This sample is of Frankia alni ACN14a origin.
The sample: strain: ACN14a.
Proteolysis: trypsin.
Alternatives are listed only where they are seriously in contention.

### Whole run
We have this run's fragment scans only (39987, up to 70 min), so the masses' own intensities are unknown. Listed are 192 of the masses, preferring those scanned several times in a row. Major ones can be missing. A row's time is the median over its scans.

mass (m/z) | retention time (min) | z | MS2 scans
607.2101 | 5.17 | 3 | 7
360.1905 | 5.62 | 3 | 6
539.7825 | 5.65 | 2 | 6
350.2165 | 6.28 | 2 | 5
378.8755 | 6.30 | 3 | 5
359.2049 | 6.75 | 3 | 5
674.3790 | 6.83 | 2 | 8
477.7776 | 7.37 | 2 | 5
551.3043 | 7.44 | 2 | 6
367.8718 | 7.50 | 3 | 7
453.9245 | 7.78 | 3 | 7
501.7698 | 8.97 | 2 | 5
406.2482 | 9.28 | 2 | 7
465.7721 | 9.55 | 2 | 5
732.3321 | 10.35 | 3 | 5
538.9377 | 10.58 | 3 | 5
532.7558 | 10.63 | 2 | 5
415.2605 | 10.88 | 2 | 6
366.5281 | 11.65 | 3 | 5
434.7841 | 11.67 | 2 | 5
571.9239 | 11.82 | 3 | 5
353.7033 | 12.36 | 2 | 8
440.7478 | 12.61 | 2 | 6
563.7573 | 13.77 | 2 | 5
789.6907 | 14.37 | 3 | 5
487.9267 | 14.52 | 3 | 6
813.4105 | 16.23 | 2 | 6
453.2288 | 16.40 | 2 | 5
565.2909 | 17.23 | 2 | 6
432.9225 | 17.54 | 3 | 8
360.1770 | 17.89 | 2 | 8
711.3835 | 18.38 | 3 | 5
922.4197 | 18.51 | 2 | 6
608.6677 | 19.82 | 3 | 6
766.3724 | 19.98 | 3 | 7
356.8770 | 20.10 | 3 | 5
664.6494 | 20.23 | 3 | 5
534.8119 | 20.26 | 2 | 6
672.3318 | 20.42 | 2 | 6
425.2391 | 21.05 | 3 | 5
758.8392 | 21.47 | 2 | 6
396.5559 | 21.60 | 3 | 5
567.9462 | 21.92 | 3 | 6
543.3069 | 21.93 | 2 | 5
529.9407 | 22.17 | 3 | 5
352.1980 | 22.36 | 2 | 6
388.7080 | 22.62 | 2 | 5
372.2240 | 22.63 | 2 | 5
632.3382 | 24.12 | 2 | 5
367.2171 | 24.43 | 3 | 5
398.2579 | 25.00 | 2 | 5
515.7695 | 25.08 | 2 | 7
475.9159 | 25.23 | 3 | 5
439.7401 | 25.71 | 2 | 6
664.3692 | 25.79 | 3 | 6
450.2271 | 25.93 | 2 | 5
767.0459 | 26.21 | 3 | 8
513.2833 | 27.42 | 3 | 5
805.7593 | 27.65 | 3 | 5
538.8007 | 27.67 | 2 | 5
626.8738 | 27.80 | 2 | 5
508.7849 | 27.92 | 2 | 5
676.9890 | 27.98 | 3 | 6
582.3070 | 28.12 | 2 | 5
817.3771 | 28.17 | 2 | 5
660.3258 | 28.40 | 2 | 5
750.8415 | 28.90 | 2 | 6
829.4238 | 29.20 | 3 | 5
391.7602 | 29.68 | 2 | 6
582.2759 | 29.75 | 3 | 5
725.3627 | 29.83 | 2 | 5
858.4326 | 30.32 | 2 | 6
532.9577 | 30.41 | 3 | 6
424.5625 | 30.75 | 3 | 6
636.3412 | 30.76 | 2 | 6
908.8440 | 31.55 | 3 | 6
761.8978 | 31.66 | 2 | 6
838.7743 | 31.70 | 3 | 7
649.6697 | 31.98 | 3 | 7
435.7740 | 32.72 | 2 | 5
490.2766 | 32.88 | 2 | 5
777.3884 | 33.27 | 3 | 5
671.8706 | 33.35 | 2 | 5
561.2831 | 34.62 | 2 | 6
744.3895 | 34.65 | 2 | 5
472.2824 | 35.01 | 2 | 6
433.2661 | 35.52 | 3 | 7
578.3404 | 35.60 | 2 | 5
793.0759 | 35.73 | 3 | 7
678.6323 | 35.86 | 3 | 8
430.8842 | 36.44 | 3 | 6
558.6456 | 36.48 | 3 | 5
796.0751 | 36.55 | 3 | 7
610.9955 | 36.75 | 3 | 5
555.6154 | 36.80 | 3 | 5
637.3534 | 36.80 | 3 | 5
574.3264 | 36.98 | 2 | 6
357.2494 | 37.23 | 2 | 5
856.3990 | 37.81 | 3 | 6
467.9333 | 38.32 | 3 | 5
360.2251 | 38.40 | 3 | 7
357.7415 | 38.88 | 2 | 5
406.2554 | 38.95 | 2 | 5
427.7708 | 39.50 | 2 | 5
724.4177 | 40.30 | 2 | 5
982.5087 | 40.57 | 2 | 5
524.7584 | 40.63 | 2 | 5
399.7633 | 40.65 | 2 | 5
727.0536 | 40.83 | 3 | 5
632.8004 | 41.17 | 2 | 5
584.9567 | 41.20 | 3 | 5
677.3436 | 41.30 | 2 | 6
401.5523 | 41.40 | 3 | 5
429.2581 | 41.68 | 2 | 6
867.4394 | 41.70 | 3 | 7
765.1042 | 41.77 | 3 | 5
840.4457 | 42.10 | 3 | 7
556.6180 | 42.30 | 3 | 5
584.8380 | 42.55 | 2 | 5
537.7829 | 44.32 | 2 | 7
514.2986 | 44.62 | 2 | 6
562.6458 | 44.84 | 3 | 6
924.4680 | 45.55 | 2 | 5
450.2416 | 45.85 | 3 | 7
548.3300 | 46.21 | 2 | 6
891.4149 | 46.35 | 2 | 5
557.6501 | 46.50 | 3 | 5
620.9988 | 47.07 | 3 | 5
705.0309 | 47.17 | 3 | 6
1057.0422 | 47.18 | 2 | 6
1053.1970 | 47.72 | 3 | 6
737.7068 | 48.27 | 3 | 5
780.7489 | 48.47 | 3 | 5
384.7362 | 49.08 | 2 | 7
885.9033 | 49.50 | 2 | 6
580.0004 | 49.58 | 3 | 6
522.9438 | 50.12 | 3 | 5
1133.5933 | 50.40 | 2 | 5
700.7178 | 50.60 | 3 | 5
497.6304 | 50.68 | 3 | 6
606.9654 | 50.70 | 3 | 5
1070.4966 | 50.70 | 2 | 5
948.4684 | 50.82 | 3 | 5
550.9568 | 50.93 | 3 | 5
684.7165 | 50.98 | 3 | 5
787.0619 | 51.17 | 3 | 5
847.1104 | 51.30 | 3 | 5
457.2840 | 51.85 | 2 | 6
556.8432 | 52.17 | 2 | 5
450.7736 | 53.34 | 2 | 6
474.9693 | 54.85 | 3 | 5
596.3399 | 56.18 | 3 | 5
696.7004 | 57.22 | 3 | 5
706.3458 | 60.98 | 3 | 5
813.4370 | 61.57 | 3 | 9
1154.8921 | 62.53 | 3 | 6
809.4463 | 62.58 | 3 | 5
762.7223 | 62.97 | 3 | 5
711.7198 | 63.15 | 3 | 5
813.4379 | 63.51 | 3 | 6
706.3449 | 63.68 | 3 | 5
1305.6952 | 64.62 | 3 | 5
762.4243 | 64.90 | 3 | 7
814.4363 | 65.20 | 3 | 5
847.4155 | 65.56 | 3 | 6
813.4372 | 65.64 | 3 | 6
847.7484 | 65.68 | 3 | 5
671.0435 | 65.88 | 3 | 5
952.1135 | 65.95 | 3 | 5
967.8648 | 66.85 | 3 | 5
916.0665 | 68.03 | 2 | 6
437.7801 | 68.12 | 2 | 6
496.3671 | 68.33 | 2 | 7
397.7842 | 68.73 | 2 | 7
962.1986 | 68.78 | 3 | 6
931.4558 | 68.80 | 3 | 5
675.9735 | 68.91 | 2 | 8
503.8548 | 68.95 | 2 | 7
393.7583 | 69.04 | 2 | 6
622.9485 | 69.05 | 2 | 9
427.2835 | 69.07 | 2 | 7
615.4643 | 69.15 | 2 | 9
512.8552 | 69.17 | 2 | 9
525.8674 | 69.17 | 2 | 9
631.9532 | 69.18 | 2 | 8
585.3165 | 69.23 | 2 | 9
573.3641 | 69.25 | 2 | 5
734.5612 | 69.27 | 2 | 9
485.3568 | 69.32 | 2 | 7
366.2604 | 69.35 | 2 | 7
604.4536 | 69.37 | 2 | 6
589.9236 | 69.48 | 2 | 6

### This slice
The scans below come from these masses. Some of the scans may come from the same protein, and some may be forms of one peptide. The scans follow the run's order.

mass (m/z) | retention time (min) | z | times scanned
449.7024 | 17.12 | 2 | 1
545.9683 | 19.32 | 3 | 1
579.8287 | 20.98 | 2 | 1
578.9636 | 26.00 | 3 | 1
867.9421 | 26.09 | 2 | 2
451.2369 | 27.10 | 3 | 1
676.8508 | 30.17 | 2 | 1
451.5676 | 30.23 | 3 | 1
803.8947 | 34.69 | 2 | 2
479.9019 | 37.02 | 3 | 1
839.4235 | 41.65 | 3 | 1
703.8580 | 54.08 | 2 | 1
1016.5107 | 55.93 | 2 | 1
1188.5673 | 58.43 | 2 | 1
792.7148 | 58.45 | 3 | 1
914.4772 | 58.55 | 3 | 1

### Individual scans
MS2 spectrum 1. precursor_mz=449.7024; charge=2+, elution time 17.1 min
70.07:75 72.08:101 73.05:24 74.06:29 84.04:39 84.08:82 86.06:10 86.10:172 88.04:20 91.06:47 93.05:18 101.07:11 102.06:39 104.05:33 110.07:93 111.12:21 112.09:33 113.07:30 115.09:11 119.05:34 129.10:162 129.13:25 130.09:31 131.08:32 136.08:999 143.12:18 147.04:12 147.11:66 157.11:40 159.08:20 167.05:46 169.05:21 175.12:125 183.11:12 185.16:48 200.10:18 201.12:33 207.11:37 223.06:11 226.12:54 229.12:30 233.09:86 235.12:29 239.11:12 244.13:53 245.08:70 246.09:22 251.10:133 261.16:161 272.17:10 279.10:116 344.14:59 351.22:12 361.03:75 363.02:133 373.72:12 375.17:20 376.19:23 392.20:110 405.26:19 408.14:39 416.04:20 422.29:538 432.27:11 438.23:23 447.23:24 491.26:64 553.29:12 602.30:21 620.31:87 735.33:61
Putative peptide: YDEVMNK
Posterior probability: 99%
Other contenders: none in contention
Source protein: Protein translocase subunit SecA (secA, Q0RR55)
Annotated peaks: Y immonium (136.08) | y1-H2O (129.10) | y2 (261.16) | a2 (251.10) | b2 (279.10) | y3 (392.20) | V immonium (72.08) | y5 (620.31) | K-NH3 immonium (84.08) | int. DE (245.08) | y1 (147.11) | y4 (491.26) | y6 (735.33) | int. DEV (344.14) | y2-NH3 (244.13) | E-H2O immonium (84.04) | E immonium (102.06) | b3 (408.14) | M immonium (104.05) | int. EV-CO (201.12) | y1-NH3 (130.09) | int. EV (229.12) | int. MN (246.09) | y5-H2O (602.30) | y3-NH3 (375.17) | D immonium (88.04)

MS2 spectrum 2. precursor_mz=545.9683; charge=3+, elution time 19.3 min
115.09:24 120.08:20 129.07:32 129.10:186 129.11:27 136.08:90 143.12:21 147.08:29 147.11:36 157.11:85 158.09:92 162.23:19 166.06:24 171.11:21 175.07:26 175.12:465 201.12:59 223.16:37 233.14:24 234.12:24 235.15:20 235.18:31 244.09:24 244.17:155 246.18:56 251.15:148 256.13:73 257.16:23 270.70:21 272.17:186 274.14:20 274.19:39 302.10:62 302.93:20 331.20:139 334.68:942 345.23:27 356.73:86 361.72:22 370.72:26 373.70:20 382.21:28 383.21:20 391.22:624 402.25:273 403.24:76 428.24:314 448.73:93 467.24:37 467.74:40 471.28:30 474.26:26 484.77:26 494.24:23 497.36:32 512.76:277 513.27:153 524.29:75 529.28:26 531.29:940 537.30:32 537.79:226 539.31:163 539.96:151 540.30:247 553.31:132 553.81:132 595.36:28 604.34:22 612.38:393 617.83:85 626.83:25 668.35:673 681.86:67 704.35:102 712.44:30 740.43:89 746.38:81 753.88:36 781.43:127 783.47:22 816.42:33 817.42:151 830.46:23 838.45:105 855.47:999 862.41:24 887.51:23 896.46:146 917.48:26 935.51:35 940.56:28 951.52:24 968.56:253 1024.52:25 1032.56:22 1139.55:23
Putative peptide: RKVLDGADLHEQVR
Posterior probability: 99%
Other contenders: none in contention
Source protein: Protein translocase subunit SecA (secA, Q0RR55)
Annotated peaks: b8 (855.47) | y5²⁺ (334.68) | y4 (531.29) | y5 (668.35) | y6²⁺ (391.22) | y1 (175.12) | b5 (612.38) | b8²⁺ (428.24) | y9²⁺ (512.76) | y3 (402.25) | b9 (968.56) | precursor-H2O³⁺ 13C (540.30) | precursor-H2O³⁺ (539.96) | int. LH (251.15) | y7 (896.46) | b10²⁺ 13C (553.81) | b10²⁺ (553.31) | y6 (781.43) | b8-NH3 (838.45) | y7²⁺ (448.73) | y1-NH3 (158.09) | b11²⁺ (617.83) | y1-H2O (157.11) | b12²⁺ (681.86) | y2 (274.19) | int. LH-CO (223.16) | b4 (497.36) | int. GA (129.07) | b5-NH3 (595.36) | a9 (940.56) | y6-H2O²⁺ (382.21) | a1 (129.11) | b7²⁺ (370.72) | y9 (1024.52) | b9-NH3 (951.52) | int. DGA (244.09) | int. HEQV (494.24) | y10 (1139.55) | y2-NH3 (257.16) | b7-H2O²⁺ (361.72)

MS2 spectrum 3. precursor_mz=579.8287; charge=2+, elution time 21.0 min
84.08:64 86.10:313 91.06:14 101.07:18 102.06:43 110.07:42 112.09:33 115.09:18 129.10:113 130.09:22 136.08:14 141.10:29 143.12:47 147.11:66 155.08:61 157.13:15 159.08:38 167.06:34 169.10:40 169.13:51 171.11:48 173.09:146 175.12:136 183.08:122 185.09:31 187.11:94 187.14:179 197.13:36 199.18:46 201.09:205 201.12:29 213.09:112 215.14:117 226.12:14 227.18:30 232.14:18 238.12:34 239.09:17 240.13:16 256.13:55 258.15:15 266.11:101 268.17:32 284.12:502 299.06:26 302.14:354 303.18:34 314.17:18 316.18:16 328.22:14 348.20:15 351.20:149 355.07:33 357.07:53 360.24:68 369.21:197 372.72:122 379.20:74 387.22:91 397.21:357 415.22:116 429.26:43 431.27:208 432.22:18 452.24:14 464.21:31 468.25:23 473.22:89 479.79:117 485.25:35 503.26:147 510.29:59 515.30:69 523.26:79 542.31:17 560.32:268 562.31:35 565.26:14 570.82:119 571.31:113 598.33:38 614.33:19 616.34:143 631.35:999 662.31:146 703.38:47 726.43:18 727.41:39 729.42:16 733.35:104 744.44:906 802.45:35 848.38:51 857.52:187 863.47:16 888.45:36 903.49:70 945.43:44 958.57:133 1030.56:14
Putative peptide: EATIIAEAGRK
Posterior probability: 99%
Other contenders: none in contention
Source protein: Protein translocase subunit SecA (secA, Q0RR55)
Annotated peaks: y6 (631.35) | y7 (744.44) | b3-H2O (284.12) | b4-H2O (397.21) | b3 (302.14) | L/I immonium (86.10) | y5 (560.32) | y4 (431.27) | b2 (201.09) | y8 (857.52) | int. TI-CO (187.14) | a2 (173.09) | y9 (958.57) | b2-H2O (183.08) | y7²⁺ (372.72) | precursor-H2O²⁺ (570.82) | int. TI (215.14) | y9²⁺ (479.79) | b4 (415.22) | precursor-NH3²⁺ (571.31) | y1-H2O (129.10) | a4 (387.22) | y3 (360.24) | y1 (147.11) | K-NH3 immonium (84.08) | b5-H2O (510.29) | int. II-CO (199.18) | a1 (102.06) | y8²⁺ (429.26) | y7-NH3 (727.41) | int. TI-H2O (197.13) | R-NH3 immonium (112.09) | int. II (227.18) | y1-NH3 (130.09) | y6-NH3 (614.33) | y7-H2O (726.43) | int. IAE (314.17) | y5-H2O (542.31) | y6²⁺ (316.18) | int. TII (328.22)
Apparently also in the isolation window: DVPDAPSTSDR [z=2] - y1 (175.12) | y5 (565.26) | y6 (662.31) | y7 (733.35) | y8 (848.38) | y9 (945.43)

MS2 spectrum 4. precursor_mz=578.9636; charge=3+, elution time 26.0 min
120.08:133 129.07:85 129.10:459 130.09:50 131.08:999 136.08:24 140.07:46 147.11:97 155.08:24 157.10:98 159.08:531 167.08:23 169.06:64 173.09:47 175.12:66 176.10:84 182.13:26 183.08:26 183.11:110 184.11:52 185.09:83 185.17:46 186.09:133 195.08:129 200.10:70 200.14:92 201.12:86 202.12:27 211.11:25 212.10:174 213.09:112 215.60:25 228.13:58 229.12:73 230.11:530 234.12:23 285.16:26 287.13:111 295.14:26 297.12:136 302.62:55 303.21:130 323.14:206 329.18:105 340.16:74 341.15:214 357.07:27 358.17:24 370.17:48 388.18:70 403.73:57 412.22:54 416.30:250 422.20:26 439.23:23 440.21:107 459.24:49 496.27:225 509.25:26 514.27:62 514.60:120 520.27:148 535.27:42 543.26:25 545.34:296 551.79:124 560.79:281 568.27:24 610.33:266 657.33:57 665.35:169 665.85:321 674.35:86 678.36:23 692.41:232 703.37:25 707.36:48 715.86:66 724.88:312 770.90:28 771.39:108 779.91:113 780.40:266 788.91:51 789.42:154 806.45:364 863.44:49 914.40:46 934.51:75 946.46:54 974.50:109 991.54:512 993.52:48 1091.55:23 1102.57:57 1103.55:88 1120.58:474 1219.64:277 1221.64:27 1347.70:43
Putative peptide: SAQTQVEGQNFEIRK
Posterior probability: 99%
Other contenders: none in contention
Source protein: Protein translocase subunit SecA (secA, Q0RR55)
Annotated peaks: a2 (131.08) | b2 (159.08) | int. QT (230.11) | y8 (991.54) | y9 (1120.58) | y1-H2O (129.10) | y6 (806.45) | y11-NH3²⁺ (665.85) | y12²⁺ (724.88) | y4 (545.34) | y9²⁺ (560.79) | y10 (1219.64) | y10²⁺ (610.33) | y13-NH3²⁺ (780.40) | y3 (416.30) | y5 (692.41) | y8²⁺ (496.27) | int. QT-H2O (212.10) | y11-H2O²⁺ (665.35) | y6-NH3 (789.42) | F immonium (120.08) | int. GQ (186.09) | y2 (303.21) | y9-H2O²⁺ (551.79) | y13-H2O²⁺ (779.91) | b3 (287.13) | y8-NH3 (974.50) | int. TQV (329.18) | y1 (147.11) | y3-NH3²⁺ (200.14) | y9-NH3 (1103.55) | int. VE-CO (201.12) | y11²⁺ (674.35) | y7 (934.51) | int. VE (229.12) | int. AQ (200.10) | b4 (388.18) | int. QV (228.13) | y9-H2O (1102.57) | y6²⁺ (403.73) | y13²⁺ (788.91) | y1-NH3 (130.09) | y7-NH3²⁺ (459.24) | b4-H2O (370.17) | y11 (1347.70) | int. QT-CO (202.12) | int. VE-H2O (211.11) | int. QTQ (358.17)

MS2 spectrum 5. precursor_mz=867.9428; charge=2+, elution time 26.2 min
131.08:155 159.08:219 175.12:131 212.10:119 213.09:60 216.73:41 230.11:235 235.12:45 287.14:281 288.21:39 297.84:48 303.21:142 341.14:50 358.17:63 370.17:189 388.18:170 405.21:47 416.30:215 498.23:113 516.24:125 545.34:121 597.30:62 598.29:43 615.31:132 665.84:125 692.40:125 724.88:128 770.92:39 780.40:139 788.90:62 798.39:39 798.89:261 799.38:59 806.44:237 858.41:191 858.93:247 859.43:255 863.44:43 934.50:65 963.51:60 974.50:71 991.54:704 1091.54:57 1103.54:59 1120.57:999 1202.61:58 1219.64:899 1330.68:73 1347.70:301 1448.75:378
The same neutral mass as scan 4, at another charge and at about the same time. The peaks in common include scan 4's y6, y7, y8, y9, y10, y11, y12²⁺ and y13²⁺.
Putative peptide: SAQTQVEGQNFEIRK
Posterior probability: 99%
Other contenders: none in contention
Source protein: Protein translocase subunit SecA (secA, Q0RR55)
Annotated peaks: y9 (1120.57) | y10 (1219.64) | y8 (991.54) | y12 (1448.75) | y11 (1347.70) | b3 (287.14) | precursor-NH3²⁺ (859.43) | precursor-H2O²⁺ (858.93) | y6 (806.44) | int. QT (230.11) | b2 (159.08) | y3 (416.30) | b4-H2O (370.17) | b4 (388.18) | a2 (131.08) | y2 (303.21) | y13-NH3²⁺ (780.40) | b6 (615.31) | y12²⁺ (724.88) | b5 (516.24) | y5 (692.40) | y11-NH3²⁺ (665.84) | y4 (545.34) | int. QT-H2O (212.10) | b5-H2O (498.23) | y11-NH3 (1330.68) | y8-NH3 (974.50) | y7 (934.50) | int. QTQ (358.17) | y13²⁺ (788.90) | b6-H2O (597.30) | y9-NH3 (1103.54) | y10-NH3 (1202.61) | b6-NH3 (598.29)

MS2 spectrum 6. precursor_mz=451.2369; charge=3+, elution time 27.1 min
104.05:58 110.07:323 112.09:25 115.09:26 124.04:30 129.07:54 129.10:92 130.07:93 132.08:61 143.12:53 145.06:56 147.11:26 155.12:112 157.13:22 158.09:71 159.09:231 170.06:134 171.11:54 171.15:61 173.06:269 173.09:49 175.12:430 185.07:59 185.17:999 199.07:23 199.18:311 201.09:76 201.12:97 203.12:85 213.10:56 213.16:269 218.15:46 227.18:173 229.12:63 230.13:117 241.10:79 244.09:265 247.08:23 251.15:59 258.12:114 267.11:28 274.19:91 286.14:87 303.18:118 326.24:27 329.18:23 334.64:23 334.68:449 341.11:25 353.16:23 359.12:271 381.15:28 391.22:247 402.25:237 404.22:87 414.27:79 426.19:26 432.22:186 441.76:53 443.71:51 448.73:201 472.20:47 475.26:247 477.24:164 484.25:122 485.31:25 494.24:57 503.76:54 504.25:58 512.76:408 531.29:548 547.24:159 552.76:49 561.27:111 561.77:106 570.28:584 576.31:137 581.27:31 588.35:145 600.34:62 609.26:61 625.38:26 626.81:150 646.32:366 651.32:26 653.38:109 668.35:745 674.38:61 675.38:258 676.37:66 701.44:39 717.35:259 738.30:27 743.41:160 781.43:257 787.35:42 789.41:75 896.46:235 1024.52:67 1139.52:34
Relative to scan 2, this peptide measures about 284.19 Da lighter. Shared peaks include that scan's y5, y5²⁺, y6, y6²⁺, y7, y7²⁺, y9 and y9²⁺. Shifted by that mass: that scan's b4 to 213.16 (b2 here).
Putative peptide: VLDGADLHEQVR
Posterior probability: 99%
Other contenders: none in contention
Source protein: Protein translocase subunit SecA (secA, Q0RR55)
Annotated peaks: a2 (185.17) | y5 (668.35) | y10²⁺ (570.28) | y4 (531.29) | y5²⁺ (334.68) | y1 (175.12) | y9²⁺ (512.76) | H immonium (110.07) | int. DGAD (359.12) | b2 (213.16) | int. DG (173.06) | int. DGA (244.09) | y6 (781.43) | y6²⁺ (391.22) | y3 (402.25) | y7 (896.46) | y7²⁺ (448.73) | y11²⁺ (626.81) | y8²⁺ (484.25) | y10-H2O²⁺ (561.27) | y10-NH3²⁺ (561.77) | int. LD-CO (201.12) | y2 (274.19) | int. LDG (286.14) | y1-NH3 (158.09) | y9 (1024.52) | int. LD (229.12) | int. LH (251.15) | y9-NH3²⁺ (504.25) | int. HEQV (494.24) | int. DG-CO (145.06) | int. GA (129.07) | y9-H2O²⁺ (503.76) | int. HE (267.11) | y5-NH3 (651.32) | R-NH3 immonium (112.09)
Apparently also in the isolation window: WAVDEGAR [z=2] - b2 (258.12) | y3 (303.18) | y4 (432.22) | y5 (547.24) | y6 (646.32) | y7 (717.35)

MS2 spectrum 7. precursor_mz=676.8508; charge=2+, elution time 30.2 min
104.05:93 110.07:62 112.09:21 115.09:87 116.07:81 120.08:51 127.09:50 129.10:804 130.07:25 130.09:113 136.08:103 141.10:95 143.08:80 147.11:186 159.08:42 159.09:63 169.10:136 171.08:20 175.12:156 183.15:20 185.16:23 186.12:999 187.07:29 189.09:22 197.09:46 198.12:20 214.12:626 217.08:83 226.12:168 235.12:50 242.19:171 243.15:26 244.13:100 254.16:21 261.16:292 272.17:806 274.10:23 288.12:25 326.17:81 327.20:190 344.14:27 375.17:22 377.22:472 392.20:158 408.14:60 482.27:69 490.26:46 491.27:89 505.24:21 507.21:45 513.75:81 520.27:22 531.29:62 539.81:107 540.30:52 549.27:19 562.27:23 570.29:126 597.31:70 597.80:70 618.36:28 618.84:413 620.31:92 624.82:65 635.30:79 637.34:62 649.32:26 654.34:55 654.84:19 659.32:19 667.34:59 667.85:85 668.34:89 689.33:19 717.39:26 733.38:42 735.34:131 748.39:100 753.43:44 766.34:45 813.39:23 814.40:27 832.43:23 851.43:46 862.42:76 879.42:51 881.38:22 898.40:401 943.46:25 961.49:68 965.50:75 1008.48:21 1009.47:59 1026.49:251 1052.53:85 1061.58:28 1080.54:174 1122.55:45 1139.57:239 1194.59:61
Compared with scan 1, the neutral mass is about 454.30 Da heavier. Shared peaks include scan 1's y1, y2, y3, y4, y5 and y6. Shifted by that mass: that scan's b2 to 733.38 (b6 here), b3 to 862.42 (b7 here).
Putative peptide: NVLKYDEVMNK
Posterior probability: 99%
Other contenders: none in contention
Source protein: Protein translocase subunit SecA (secA, Q0RR55)
Annotated peaks: a2 (186.12) | y1-H2O (129.10) | b2 (214.12) | y7 (898.40) | y2 (261.16) | y8 (1026.49) | y9 (1139.57) | b3 (327.20) | y1 (147.11) | int. LK (242.19) | y3 (392.20) | y6 (735.34) | y9²⁺ (570.29) | y1-NH3 (130.09) | Y immonium (136.08) | y2-NH3 (244.13) | M immonium (104.05) | y5 (620.31) | y4 (491.27) | precursor-NH3²⁺ (668.34) | precursor-H2O²⁺ (667.85) | y8²⁺ (513.75) | b7 (862.42) | b8 (961.49) | int. YDE (408.14) | y8-NH3 (1009.47) | b2-NH3 (197.09) | int. YDEV (507.21) | y9-NH3 (1122.55) | b6 (733.38) | b5 (618.36) | int. DEV (344.14) | y2-H2O (243.15) | y7-NH3 (881.38) | y3-NH3 (375.17) | y8-H2O (1008.48) | y8-NH3²⁺ (505.24)

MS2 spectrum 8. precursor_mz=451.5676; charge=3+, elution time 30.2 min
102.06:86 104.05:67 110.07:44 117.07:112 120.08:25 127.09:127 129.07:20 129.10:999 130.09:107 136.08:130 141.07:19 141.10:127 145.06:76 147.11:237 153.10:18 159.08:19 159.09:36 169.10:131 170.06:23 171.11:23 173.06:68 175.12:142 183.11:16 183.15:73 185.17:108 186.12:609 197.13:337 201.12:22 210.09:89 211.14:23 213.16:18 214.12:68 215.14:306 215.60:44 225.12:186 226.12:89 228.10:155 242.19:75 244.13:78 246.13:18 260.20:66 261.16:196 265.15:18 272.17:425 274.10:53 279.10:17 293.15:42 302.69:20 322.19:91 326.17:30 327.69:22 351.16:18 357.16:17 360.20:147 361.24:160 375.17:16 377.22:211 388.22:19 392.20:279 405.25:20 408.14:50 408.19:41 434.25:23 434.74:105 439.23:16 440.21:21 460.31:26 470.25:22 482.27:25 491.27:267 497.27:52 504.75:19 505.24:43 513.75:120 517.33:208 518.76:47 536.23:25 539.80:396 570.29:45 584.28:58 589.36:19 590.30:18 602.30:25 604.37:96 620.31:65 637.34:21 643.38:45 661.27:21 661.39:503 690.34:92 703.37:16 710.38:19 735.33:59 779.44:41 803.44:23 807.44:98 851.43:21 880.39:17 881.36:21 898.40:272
The same neutral mass as scan 7, in a different charge state and at about the same time. The peaks in common include that scan's y1, y2, y3, y5, y6, y7, y8²⁺ and y9²⁺.
Putative peptide: NVLKYDEVMNK
Posterior probability: 99%
Other contenders: none in contention
Source protein: Protein translocase subunit SecA (secA, Q0RR55)
Annotated peaks: y1-H2O (129.10) | a2 (186.12) | y3 (392.20) | y7 (898.40) | y1 (147.11) | y2 (261.16) | Y immonium (136.08) | y8²⁺ (513.75) | y1-NH3 (130.09) | E immonium (102.06) | y2-NH3 (244.13) | b2 (214.12) | M immonium (104.05) | y5 (620.31) | y6 (735.33) | int. YDE (408.14) | y9²⁺ (570.29) | y8-NH3²⁺ (505.24) | int. KYDE (536.23) | int. LKY (405.25) | y8-H2O²⁺ (504.75) | y4²⁺ (246.13) | y7-H2O (880.39) | y3-NH3 (375.17)
Apparently also in the isolation window: ELGSGVTLK [z=2] - y2 (260.20) | y3 (361.24) | y4 (460.31) | y5 (517.33) | y6 (604.37) | y7 (661.39)

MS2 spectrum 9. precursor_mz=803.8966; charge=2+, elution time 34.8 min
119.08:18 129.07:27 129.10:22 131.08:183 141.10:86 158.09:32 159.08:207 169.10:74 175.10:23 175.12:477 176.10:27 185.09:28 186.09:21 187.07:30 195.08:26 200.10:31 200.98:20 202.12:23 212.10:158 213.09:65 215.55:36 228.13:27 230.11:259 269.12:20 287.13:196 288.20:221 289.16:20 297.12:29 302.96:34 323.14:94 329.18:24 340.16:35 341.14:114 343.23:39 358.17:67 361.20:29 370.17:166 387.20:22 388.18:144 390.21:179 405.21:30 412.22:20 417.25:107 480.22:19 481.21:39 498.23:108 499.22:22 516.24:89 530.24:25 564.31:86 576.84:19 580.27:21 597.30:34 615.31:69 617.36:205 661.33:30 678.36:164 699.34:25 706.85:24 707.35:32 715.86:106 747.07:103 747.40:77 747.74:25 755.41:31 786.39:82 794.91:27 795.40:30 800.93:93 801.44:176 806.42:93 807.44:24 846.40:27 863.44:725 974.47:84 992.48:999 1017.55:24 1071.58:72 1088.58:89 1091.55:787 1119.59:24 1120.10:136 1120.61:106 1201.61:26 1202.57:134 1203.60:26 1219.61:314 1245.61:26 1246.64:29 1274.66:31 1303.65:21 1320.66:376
Relative to scan 4, this peptide measures about 128.09 Da lighter. The peaks in common include scan 4's b2, b3 and b4. Shifted by that mass: that scan's y2 to 175.12 (y1 here), y3 to 288.20 (y2 here), y4 to 417.25 (y3 here), y5 to 564.31 (y4 here), y6 to 678.36 (y5 here).
Putative peptide: SAQTQVEGQNFEIR
Posterior probability: 99%
Other contenders: none in contention
Source protein: Protein translocase subunit SecA (secA, Q0RR55)
Annotated peaks: y8 (992.48) | y9 (1091.55) | y7 (863.44) | y1 (175.12) | y11 (1320.66) | y10 (1219.61) | int. QT (230.11) | y2 (288.20) | b2 (159.08) | b3 (287.13) | a2 (131.08) | b4-H2O (370.17) | y5 (678.36) | int. QT-H2O (212.10) | b4 (388.18) | y10-NH3 (1202.57) | b5-H2O (498.23) | y3 (417.25) | y12-H2O²⁺ (715.86) | y6 (806.42) | b5 (516.24) | y4 (564.31) | y8-H2O (974.47) | b6 (615.31) | int. QTQ (358.17) | int. QTQ-H2O (340.16) | b6-H2O (597.30) | y1-NH3 (158.09) | int. AQ (200.10) | y5-NH3 (661.33) | int. EG (187.07) | y7-NH3 (846.40) | int. QV (228.13) | int. TQV (329.18) | int. QT-CO (202.12) | int. GQ (186.09) | b3-H2O (269.12)

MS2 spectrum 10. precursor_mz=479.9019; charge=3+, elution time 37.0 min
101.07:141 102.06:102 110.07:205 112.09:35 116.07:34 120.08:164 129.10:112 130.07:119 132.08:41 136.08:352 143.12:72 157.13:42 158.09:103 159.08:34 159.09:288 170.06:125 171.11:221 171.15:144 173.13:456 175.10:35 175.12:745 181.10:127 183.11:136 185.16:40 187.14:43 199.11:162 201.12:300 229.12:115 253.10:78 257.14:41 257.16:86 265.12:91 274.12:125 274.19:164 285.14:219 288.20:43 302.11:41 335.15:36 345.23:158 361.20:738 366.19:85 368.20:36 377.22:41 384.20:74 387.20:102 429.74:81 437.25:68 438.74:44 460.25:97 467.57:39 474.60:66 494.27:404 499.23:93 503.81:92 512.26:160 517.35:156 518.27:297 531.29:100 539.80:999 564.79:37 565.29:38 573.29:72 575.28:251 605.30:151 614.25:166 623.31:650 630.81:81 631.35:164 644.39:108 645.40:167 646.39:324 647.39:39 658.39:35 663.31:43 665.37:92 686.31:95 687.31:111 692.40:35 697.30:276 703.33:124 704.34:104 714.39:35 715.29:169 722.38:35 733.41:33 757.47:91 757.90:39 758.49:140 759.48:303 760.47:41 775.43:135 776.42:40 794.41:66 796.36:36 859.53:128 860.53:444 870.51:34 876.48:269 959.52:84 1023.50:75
Putative peptide: HFVDDTVEGYVR isolated at M+1
Posterior probability: 99%
Other contenders: none in contention
Source protein: Protein translocase subunit SecA (secA, Q0RR55)
Annotated peaks: y1 (175.12) | y5 (623.31) | y4 (494.27) | Y immonium (136.08) | b6-H2O (697.30) | b2 (285.14) | H immonium (110.07) | b6 (715.29) | b5 (614.25) | y2 (274.19) | F immonium (120.08) | y5-H2O (605.30) | a6 (687.31) | y1-NH3 (158.09) | E immonium (102.06) | b4 (499.23) | y2-NH3 (257.16) | b3-H2O (366.19) | b3 (384.20) | y3 (437.25) | a2 (257.14) | b7-H2O (796.36) | R-NH3 immonium (112.09) | y6 (722.38)

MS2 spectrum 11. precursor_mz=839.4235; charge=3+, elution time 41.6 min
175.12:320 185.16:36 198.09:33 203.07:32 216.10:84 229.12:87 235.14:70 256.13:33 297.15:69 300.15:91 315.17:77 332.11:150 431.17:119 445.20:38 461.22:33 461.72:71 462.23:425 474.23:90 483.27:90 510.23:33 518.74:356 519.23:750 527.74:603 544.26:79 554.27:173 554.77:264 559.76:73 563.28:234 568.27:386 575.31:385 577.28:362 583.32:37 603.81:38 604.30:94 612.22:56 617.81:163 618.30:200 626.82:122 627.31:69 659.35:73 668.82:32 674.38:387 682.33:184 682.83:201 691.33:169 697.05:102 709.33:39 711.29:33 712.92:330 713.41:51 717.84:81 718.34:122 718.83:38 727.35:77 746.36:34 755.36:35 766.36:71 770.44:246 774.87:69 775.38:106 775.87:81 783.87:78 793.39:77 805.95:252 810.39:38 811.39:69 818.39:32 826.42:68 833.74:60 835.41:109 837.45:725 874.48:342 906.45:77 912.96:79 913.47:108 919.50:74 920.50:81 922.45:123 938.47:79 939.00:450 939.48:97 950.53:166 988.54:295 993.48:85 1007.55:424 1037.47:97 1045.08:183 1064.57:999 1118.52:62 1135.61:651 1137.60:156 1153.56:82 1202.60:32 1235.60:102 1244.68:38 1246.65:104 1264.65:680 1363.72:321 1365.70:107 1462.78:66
Putative peptide: QSVKTEHEDVVEAGGLYVLGTER
Posterior probability: 99%
Other contenders: none in contention
Source protein: Protein translocase subunit SecA (secA, Q0RR55)
Annotated peaks: y10 (1064.57) | b9-NH3²⁺ (519.23) | y7 (837.45) | y12 (1264.65) | y11 (1135.61) | b9²⁺ (527.74) | y4 (462.23) | y9 (1007.55) | y6 (674.38) | b10-H2O²⁺ (568.27) | y5 (575.31) | b10²⁺ (577.28) | b9-H2O²⁺ (518.74) | y13 (1363.72) | y1 (175.12) | b12-NH3²⁺ (682.83) | b11-NH3²⁺ (618.30) | b12-H2O²⁺ (682.33) | b12²⁺ (691.33) | y8 (950.53) | b11-H2O²⁺ (617.81) | b13-NH3²⁺ (718.34) | b11²⁺ (626.82) | y12-H2O (1246.65) | b11-NH3 (1235.60) | int. VEA (300.15) | int. VE (229.12) | b2 (216.10) | b10 (1153.56) | b13-H2O²⁺ (717.84) | b15²⁺ (783.87) | b3 (315.17) | b7-NH3 (793.39) | b3-H2O (297.15) | b15-H2O²⁺ (774.87) | y14 (1462.78) | precursor-NH3³⁺ (833.74) | b14²⁺ (755.36) | b14-H2O²⁺ (746.36) | b8-H2O²⁺ (461.22) | b2-H2O (198.09)

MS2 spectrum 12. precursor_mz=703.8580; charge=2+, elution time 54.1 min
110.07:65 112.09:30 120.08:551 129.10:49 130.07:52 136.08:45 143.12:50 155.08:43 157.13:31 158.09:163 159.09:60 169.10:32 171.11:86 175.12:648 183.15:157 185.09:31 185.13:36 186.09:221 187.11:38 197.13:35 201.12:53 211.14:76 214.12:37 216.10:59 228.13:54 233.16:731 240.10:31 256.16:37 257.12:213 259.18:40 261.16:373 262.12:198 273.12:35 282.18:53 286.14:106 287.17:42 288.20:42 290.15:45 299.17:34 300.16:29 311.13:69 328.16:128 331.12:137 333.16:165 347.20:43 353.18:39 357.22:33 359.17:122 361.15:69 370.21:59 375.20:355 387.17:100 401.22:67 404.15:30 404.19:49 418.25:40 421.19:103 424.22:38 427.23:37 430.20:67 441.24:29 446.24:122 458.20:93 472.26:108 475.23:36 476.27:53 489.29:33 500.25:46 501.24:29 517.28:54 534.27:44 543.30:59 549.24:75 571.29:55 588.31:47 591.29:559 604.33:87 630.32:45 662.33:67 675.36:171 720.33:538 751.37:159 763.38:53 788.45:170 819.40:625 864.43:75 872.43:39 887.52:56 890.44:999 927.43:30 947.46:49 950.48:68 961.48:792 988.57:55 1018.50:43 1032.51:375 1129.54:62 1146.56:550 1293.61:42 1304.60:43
Putative peptide: LFNAAAVEGIMDR
Posterior probability: 99%
Other contenders: none in contention
Source protein: Protein translocase subunit SecA (secA, Q0RR55)
Annotated peaks: y8 (890.44) | y9 (961.48) | a2 (233.16) | y1 (175.12) | y7 (819.40) | y5 (591.29) | F immonium (120.08) | y11 (1146.56) | y6 (720.33) | y10 (1032.51) | b2 (261.16) | b3 (375.20) | int. NA (186.09) | int. NAA (257.12) | int. FN (262.12) | int. FNA (333.16) | y1-NH3 (158.09) | int. NAAA (328.16) | b4 (446.24) | int. VEG (286.14) | y3 (421.19) | int. AV (171.11) | y11-NH3 (1129.54) | b6-NH3 (571.29) | b5 (517.28) | int. AV-CO (143.12) | int. FNAA (404.19) | b6 (588.31) | b5-NH3 (500.25) | y2 (290.15) | y4 (534.27) | a3 (347.20) | y12 (1293.61) | y8-H2O (872.43) | int. AAA (214.12) | y2-NH3 (273.12) | R-NH3 immonium (112.09) | int. AVE (300.16)

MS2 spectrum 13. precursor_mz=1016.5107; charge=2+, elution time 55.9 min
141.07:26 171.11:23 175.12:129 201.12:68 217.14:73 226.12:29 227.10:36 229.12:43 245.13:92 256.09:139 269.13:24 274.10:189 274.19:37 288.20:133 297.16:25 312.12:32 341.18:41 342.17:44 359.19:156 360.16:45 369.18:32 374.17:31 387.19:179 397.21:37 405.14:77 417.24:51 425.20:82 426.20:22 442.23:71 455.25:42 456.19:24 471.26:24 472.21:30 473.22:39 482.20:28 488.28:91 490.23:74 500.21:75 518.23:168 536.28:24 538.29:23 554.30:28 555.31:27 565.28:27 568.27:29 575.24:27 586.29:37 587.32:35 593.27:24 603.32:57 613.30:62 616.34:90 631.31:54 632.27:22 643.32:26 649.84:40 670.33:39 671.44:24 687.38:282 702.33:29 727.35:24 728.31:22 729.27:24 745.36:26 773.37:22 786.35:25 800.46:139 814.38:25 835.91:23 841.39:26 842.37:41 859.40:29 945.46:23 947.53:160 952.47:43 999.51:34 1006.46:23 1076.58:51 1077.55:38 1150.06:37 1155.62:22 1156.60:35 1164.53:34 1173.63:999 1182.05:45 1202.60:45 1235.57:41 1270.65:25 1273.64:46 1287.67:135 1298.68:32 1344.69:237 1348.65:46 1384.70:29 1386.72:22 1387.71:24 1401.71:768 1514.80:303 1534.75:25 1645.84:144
Putative peptide: GTDIMLGGNPEFIAQAELR
Posterior probability: 99%
Other contenders: none in contention
Source protein: Protein translocase subunit SecA (secA, Q0RR55)
Annotated peaks: y10 (1173.63) | y13 (1401.71) | y14 (1514.80) | y6 (687.38) | y12 (1344.69) | b3 (274.10) | b4 (387.19) | b5 (518.23) | y8 (947.53) | a4 (359.19) | y15 (1645.84) | b3-H2O (256.09) | y7 (800.46) | y11 (1287.67) | y2 (288.20) | y1 (175.12) | int. IM (245.13) | y4 (488.28) | y5 (616.34) | a5 (490.23) | int. IM-CO (217.14) | int. QAEL (442.23) | int. DI-CO (201.12) | b6-H2O (613.30) | a6 (603.32) | b6 (631.31) | y3 (417.24) | y9 (1076.58) | int. DIM (360.16) | int. DI (229.12) | b9-NH3 (842.37) | b7-H2O (670.33) | int. PE (227.10) | y10-NH3 (1156.60) | y10²⁺ (587.32) | b4-H2O (369.18) | int. PEF (374.17) | b9 (859.40) | b8 (745.36) | b9-H2O (841.39) | b2-H2O (141.07) | y11-NH3 (1270.65) | b8-H2O (727.35) | int. GNP (269.13) | y4-NH3 (471.26) | int. LG (171.11) | y10-H2O (1155.62)

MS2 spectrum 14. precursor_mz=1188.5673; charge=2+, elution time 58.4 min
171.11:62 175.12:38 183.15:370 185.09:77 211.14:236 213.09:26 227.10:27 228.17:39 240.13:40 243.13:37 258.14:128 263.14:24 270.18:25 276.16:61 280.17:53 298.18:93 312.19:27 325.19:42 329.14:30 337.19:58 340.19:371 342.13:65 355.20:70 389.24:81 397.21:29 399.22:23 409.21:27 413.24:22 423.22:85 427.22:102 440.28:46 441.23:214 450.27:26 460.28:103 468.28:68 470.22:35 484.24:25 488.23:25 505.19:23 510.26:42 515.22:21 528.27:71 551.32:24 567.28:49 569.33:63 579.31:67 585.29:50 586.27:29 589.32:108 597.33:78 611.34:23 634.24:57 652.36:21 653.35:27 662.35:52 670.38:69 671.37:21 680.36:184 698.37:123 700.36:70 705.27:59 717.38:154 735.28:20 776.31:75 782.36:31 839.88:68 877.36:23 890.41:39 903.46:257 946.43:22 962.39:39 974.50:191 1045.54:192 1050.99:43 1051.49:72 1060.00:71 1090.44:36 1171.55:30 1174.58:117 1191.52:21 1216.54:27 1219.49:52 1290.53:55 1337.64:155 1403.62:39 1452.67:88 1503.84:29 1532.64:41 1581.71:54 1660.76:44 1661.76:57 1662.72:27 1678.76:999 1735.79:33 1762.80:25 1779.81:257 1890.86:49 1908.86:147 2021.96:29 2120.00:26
Putative peptide: GLSPIETPEDYEAAWQEALEK
Posterior probability: 99%
Other contenders: none in contention
Source protein: Protein translocase subunit SecA (secA, Q0RR55)
Annotated peaks: y14 (1678.76) | int. PIE (340.19) | int. PI-CO (183.15) | y7 (903.46) | y15 (1779.81) | int. PI (211.14) | int. PIET (441.23) | y9 (1045.54) | y8 (974.50) | b7-H2O (680.36) | y11 (1337.64) | y6 (717.38) | y16 (1908.86) | b3 (258.14) | b7 (698.37) | y10 (1174.58) | y5 (589.32) | y4 (460.28) | int. SPIE (427.22) | int. LSP (298.18) | y12 (1452.67) | y3 (389.24) | b6 (597.33) | int. SP (185.09) | y18-NH3²⁺ (1051.49) | y18²⁺ (1060.00) | b4 (355.20) | y6-NH3 (700.36) | a7 (670.38) | b5 (468.28) | y14²⁺ (839.88) | b6-H2O (579.31) | int. PED (342.13) | a6 (569.33) | b2 (171.11) | y2 (276.16) | int. PEDYEA (705.27) | b4-H2O (337.19) | y14-H2O 13C (1661.76) | int. PEDYE (634.24) | y13 (1581.71) | int. LSP-H2O (280.17) | y16-H2O (1890.86) | y14-H2O (1660.76) | y18-H2O²⁺ (1050.99) | b3-H2O (240.13) | y15²⁺ (890.41) | int. IE (243.13) | y13-H2O²⁺ (782.36) | int. QEA (329.14) | int. PE (227.10) | b5-H2O (450.27) | int. PEDY (505.19) | y16-NH3²⁺ (946.43) | int. AWQE (515.22)

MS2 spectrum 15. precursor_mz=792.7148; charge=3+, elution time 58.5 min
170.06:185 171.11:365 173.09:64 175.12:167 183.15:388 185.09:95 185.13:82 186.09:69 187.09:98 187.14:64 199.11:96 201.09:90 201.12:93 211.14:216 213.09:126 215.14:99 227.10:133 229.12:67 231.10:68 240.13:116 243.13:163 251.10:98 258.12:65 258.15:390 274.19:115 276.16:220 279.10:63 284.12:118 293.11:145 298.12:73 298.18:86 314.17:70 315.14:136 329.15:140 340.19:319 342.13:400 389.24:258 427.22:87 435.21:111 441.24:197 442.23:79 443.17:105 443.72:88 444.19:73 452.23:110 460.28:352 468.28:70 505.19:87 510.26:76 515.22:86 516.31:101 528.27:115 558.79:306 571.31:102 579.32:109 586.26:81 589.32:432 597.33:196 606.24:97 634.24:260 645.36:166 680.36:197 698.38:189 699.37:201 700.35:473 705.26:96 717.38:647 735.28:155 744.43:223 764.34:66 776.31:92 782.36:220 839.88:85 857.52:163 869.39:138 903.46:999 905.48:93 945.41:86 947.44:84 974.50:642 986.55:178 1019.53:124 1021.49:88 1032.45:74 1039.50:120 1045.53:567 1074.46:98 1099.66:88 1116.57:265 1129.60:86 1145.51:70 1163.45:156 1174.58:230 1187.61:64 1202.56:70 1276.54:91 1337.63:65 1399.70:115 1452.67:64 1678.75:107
Same neutral mass as scan 14, at another charge and at about the same time. Recurring here: that scan's y6, y7, y8, y9, y10, y12, y14 and y14²⁺.
Putative peptide: GLSPIETPEDYEAAWQEALEK
Posterior probability: 99%
Other contenders: none in contention
Source protein: Protein translocase subunit SecA (secA, Q0RR55)
Annotated peaks: y7 (903.46) | y6 (717.38) | y8 (974.50) | y9 (1045.53) | y6-NH3 (700.35) | y5 (589.32) | int. PED (342.13) | b3 (258.15) | int. PI-CO (183.15) | b2 (171.11) | y4 (460.28) | int. PIE (340.19) | int. PEDYE (634.24) | y3 (389.24) | y10 (1174.58) | y13-H2O²⁺ (782.36) | y2 (276.16) | int. PI (211.14) | y6-H2O (699.37) | int. PIET (441.24) | b7-H2O (680.36) | b6 (597.33) | b7 (698.38) | int. IE (243.13) | int. YE (293.11) | int. QEA (329.15) | int. WQ (315.14) | int. PE (227.10) | int. ET-H2O (213.09) | b10 (1039.50) | b3-H2O (240.13) | y7²⁺ (452.23) | b6-H2O (579.32) | y14 (1678.75) | y5-H2O (571.31) | int. IE-CO (215.14) | int. DY-CO (251.10) | int. TP (199.11) | int. SP (185.09) | int. LS (201.12) | int. EA (201.09) | y7-NH3²⁺ (443.72) | b10-H2O (1021.49) | int. SPIE (427.22) | int. PEDY (505.19) | int. LSP (298.18) | y14²⁺ (839.88) | int. AL (185.13) | int. QEAL (442.23) | int. WQE (444.19) | b11 (1202.56) | int. EAL (314.17) | b5 (468.28) | int. ET (231.10) | int. EA-CO (173.09) | y12 (1452.67) | int. DY (279.10)

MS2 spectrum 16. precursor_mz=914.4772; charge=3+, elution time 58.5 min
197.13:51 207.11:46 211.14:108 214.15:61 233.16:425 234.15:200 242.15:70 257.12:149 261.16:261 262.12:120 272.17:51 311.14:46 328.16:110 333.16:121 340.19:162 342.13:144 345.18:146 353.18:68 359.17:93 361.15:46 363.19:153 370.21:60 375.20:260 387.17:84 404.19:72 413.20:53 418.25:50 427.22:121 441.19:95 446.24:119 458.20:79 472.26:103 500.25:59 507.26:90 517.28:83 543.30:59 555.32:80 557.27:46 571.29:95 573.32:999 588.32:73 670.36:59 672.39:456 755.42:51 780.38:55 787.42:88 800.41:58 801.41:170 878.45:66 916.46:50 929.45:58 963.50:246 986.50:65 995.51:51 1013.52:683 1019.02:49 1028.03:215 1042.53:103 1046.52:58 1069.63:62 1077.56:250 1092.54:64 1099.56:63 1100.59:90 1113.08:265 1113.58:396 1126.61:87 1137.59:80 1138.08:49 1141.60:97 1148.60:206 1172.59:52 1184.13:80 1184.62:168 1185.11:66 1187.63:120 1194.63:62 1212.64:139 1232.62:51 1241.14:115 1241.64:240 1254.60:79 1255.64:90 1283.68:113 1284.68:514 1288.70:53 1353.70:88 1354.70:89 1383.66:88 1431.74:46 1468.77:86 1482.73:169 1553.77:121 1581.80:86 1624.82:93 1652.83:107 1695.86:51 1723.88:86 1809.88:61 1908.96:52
Against scan 12, this peptide measures about 1334.71 Da heavier. The peaks in common include scan 12's b2, b3, b4, b5 and b6.
Putative peptide: LFNAAAVEGIMDRLNIPEDVPIESK
Posterior probability: 99%
Other contenders: none in contention
Source protein: Protein translocase subunit SecA (secA, Q0RR55)
Annotated peaks: y5 (573.32) | y9 (1013.52) | y6 (672.39) | a2 (233.16) | y20²⁺ 13C (1113.58) | y20²⁺ (1113.08) | b2 (261.16) | b3 (375.20) | y19²⁺ (1077.56) | y17²⁺ (963.50) | y23²⁺ 13C (1241.64) | y18²⁺ (1028.03) | y21²⁺ (1148.60) | y2 (234.15) | y22²⁺ 13C (1184.62) | int. IPE (340.19) | y3 (363.19) | int. NAA (257.12) | y3-H2O (345.18) | int. PED (342.13) | int. PIES (427.22) | int. FNA (333.16) | int. FN (262.12) | b4 (446.24) | y23²⁺ (1241.14) | int. NAAA (328.16) | int. IP (211.14) | b6-NH3 (571.29) | y9²⁺ (507.26) | y7 (787.42) | y10 (1126.61) | b5 (517.28) | y5-H2O (555.32) | y22²⁺ (1184.13) | b6 (588.32) | int. FNAA (404.19) | int. AAV (242.15) | y15²⁺ (878.45) | b11-H2O (1099.56) | b5-NH3 (500.25) | b7-NH3 (670.36) | y17-NH3 (1908.96) | b12 (1232.62) | y13²⁺ (755.42) | int. VP (197.13) | y9-H2O (995.51) | y8 (916.46) | a4 (418.25) | y18-H2O²⁺ (1019.02)

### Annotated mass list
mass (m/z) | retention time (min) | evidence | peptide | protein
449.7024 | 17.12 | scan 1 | YDEVMNK | secA
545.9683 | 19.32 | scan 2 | RKVLDGADLHEQVR | secA
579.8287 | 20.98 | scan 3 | EATIIAEAGRK | secA
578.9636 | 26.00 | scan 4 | SAQTQVEGQNFEIRK | secA
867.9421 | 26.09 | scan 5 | SAQTQVEGQNFEIRK | secA
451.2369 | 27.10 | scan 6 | VLDGADLHEQVR | secA
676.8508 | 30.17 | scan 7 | NVLKYDEVMNK | secA
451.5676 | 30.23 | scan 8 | NVLKYDEVMNK | secA
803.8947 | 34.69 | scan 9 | SAQTQVEGQNFEIR | secA
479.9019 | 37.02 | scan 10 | HFVDDTVEGYVR isolated at M+1 | secA
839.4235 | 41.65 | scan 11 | QSVKTEHEDVVEAGGLYVLGTER | secA
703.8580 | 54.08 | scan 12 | LFNAAAVEGIMDR | secA
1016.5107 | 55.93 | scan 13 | GTDIMLGGNPEFIAQAELR | secA
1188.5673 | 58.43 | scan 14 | GLSPIETPEDYEAAWQEALEK | secA
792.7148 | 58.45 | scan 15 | GLSPIETPEDYEAAWQEALEK | secA
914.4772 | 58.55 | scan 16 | LFNAAAVEGIMDRLNIPEDVPIESK | secA

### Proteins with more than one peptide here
- Scans 1, 2, 3, 4, 5, 6, 7, 8, 9, 10, 11, 12, 13, 14, 15 and 16: 13 peptides of Protein translocase subunit SecA (secA, Q0RR55). These scans cover residues 467-477, 490-508, 511-531, 534-556, 592-616, 624-649 and 659-684 of its 987 residues.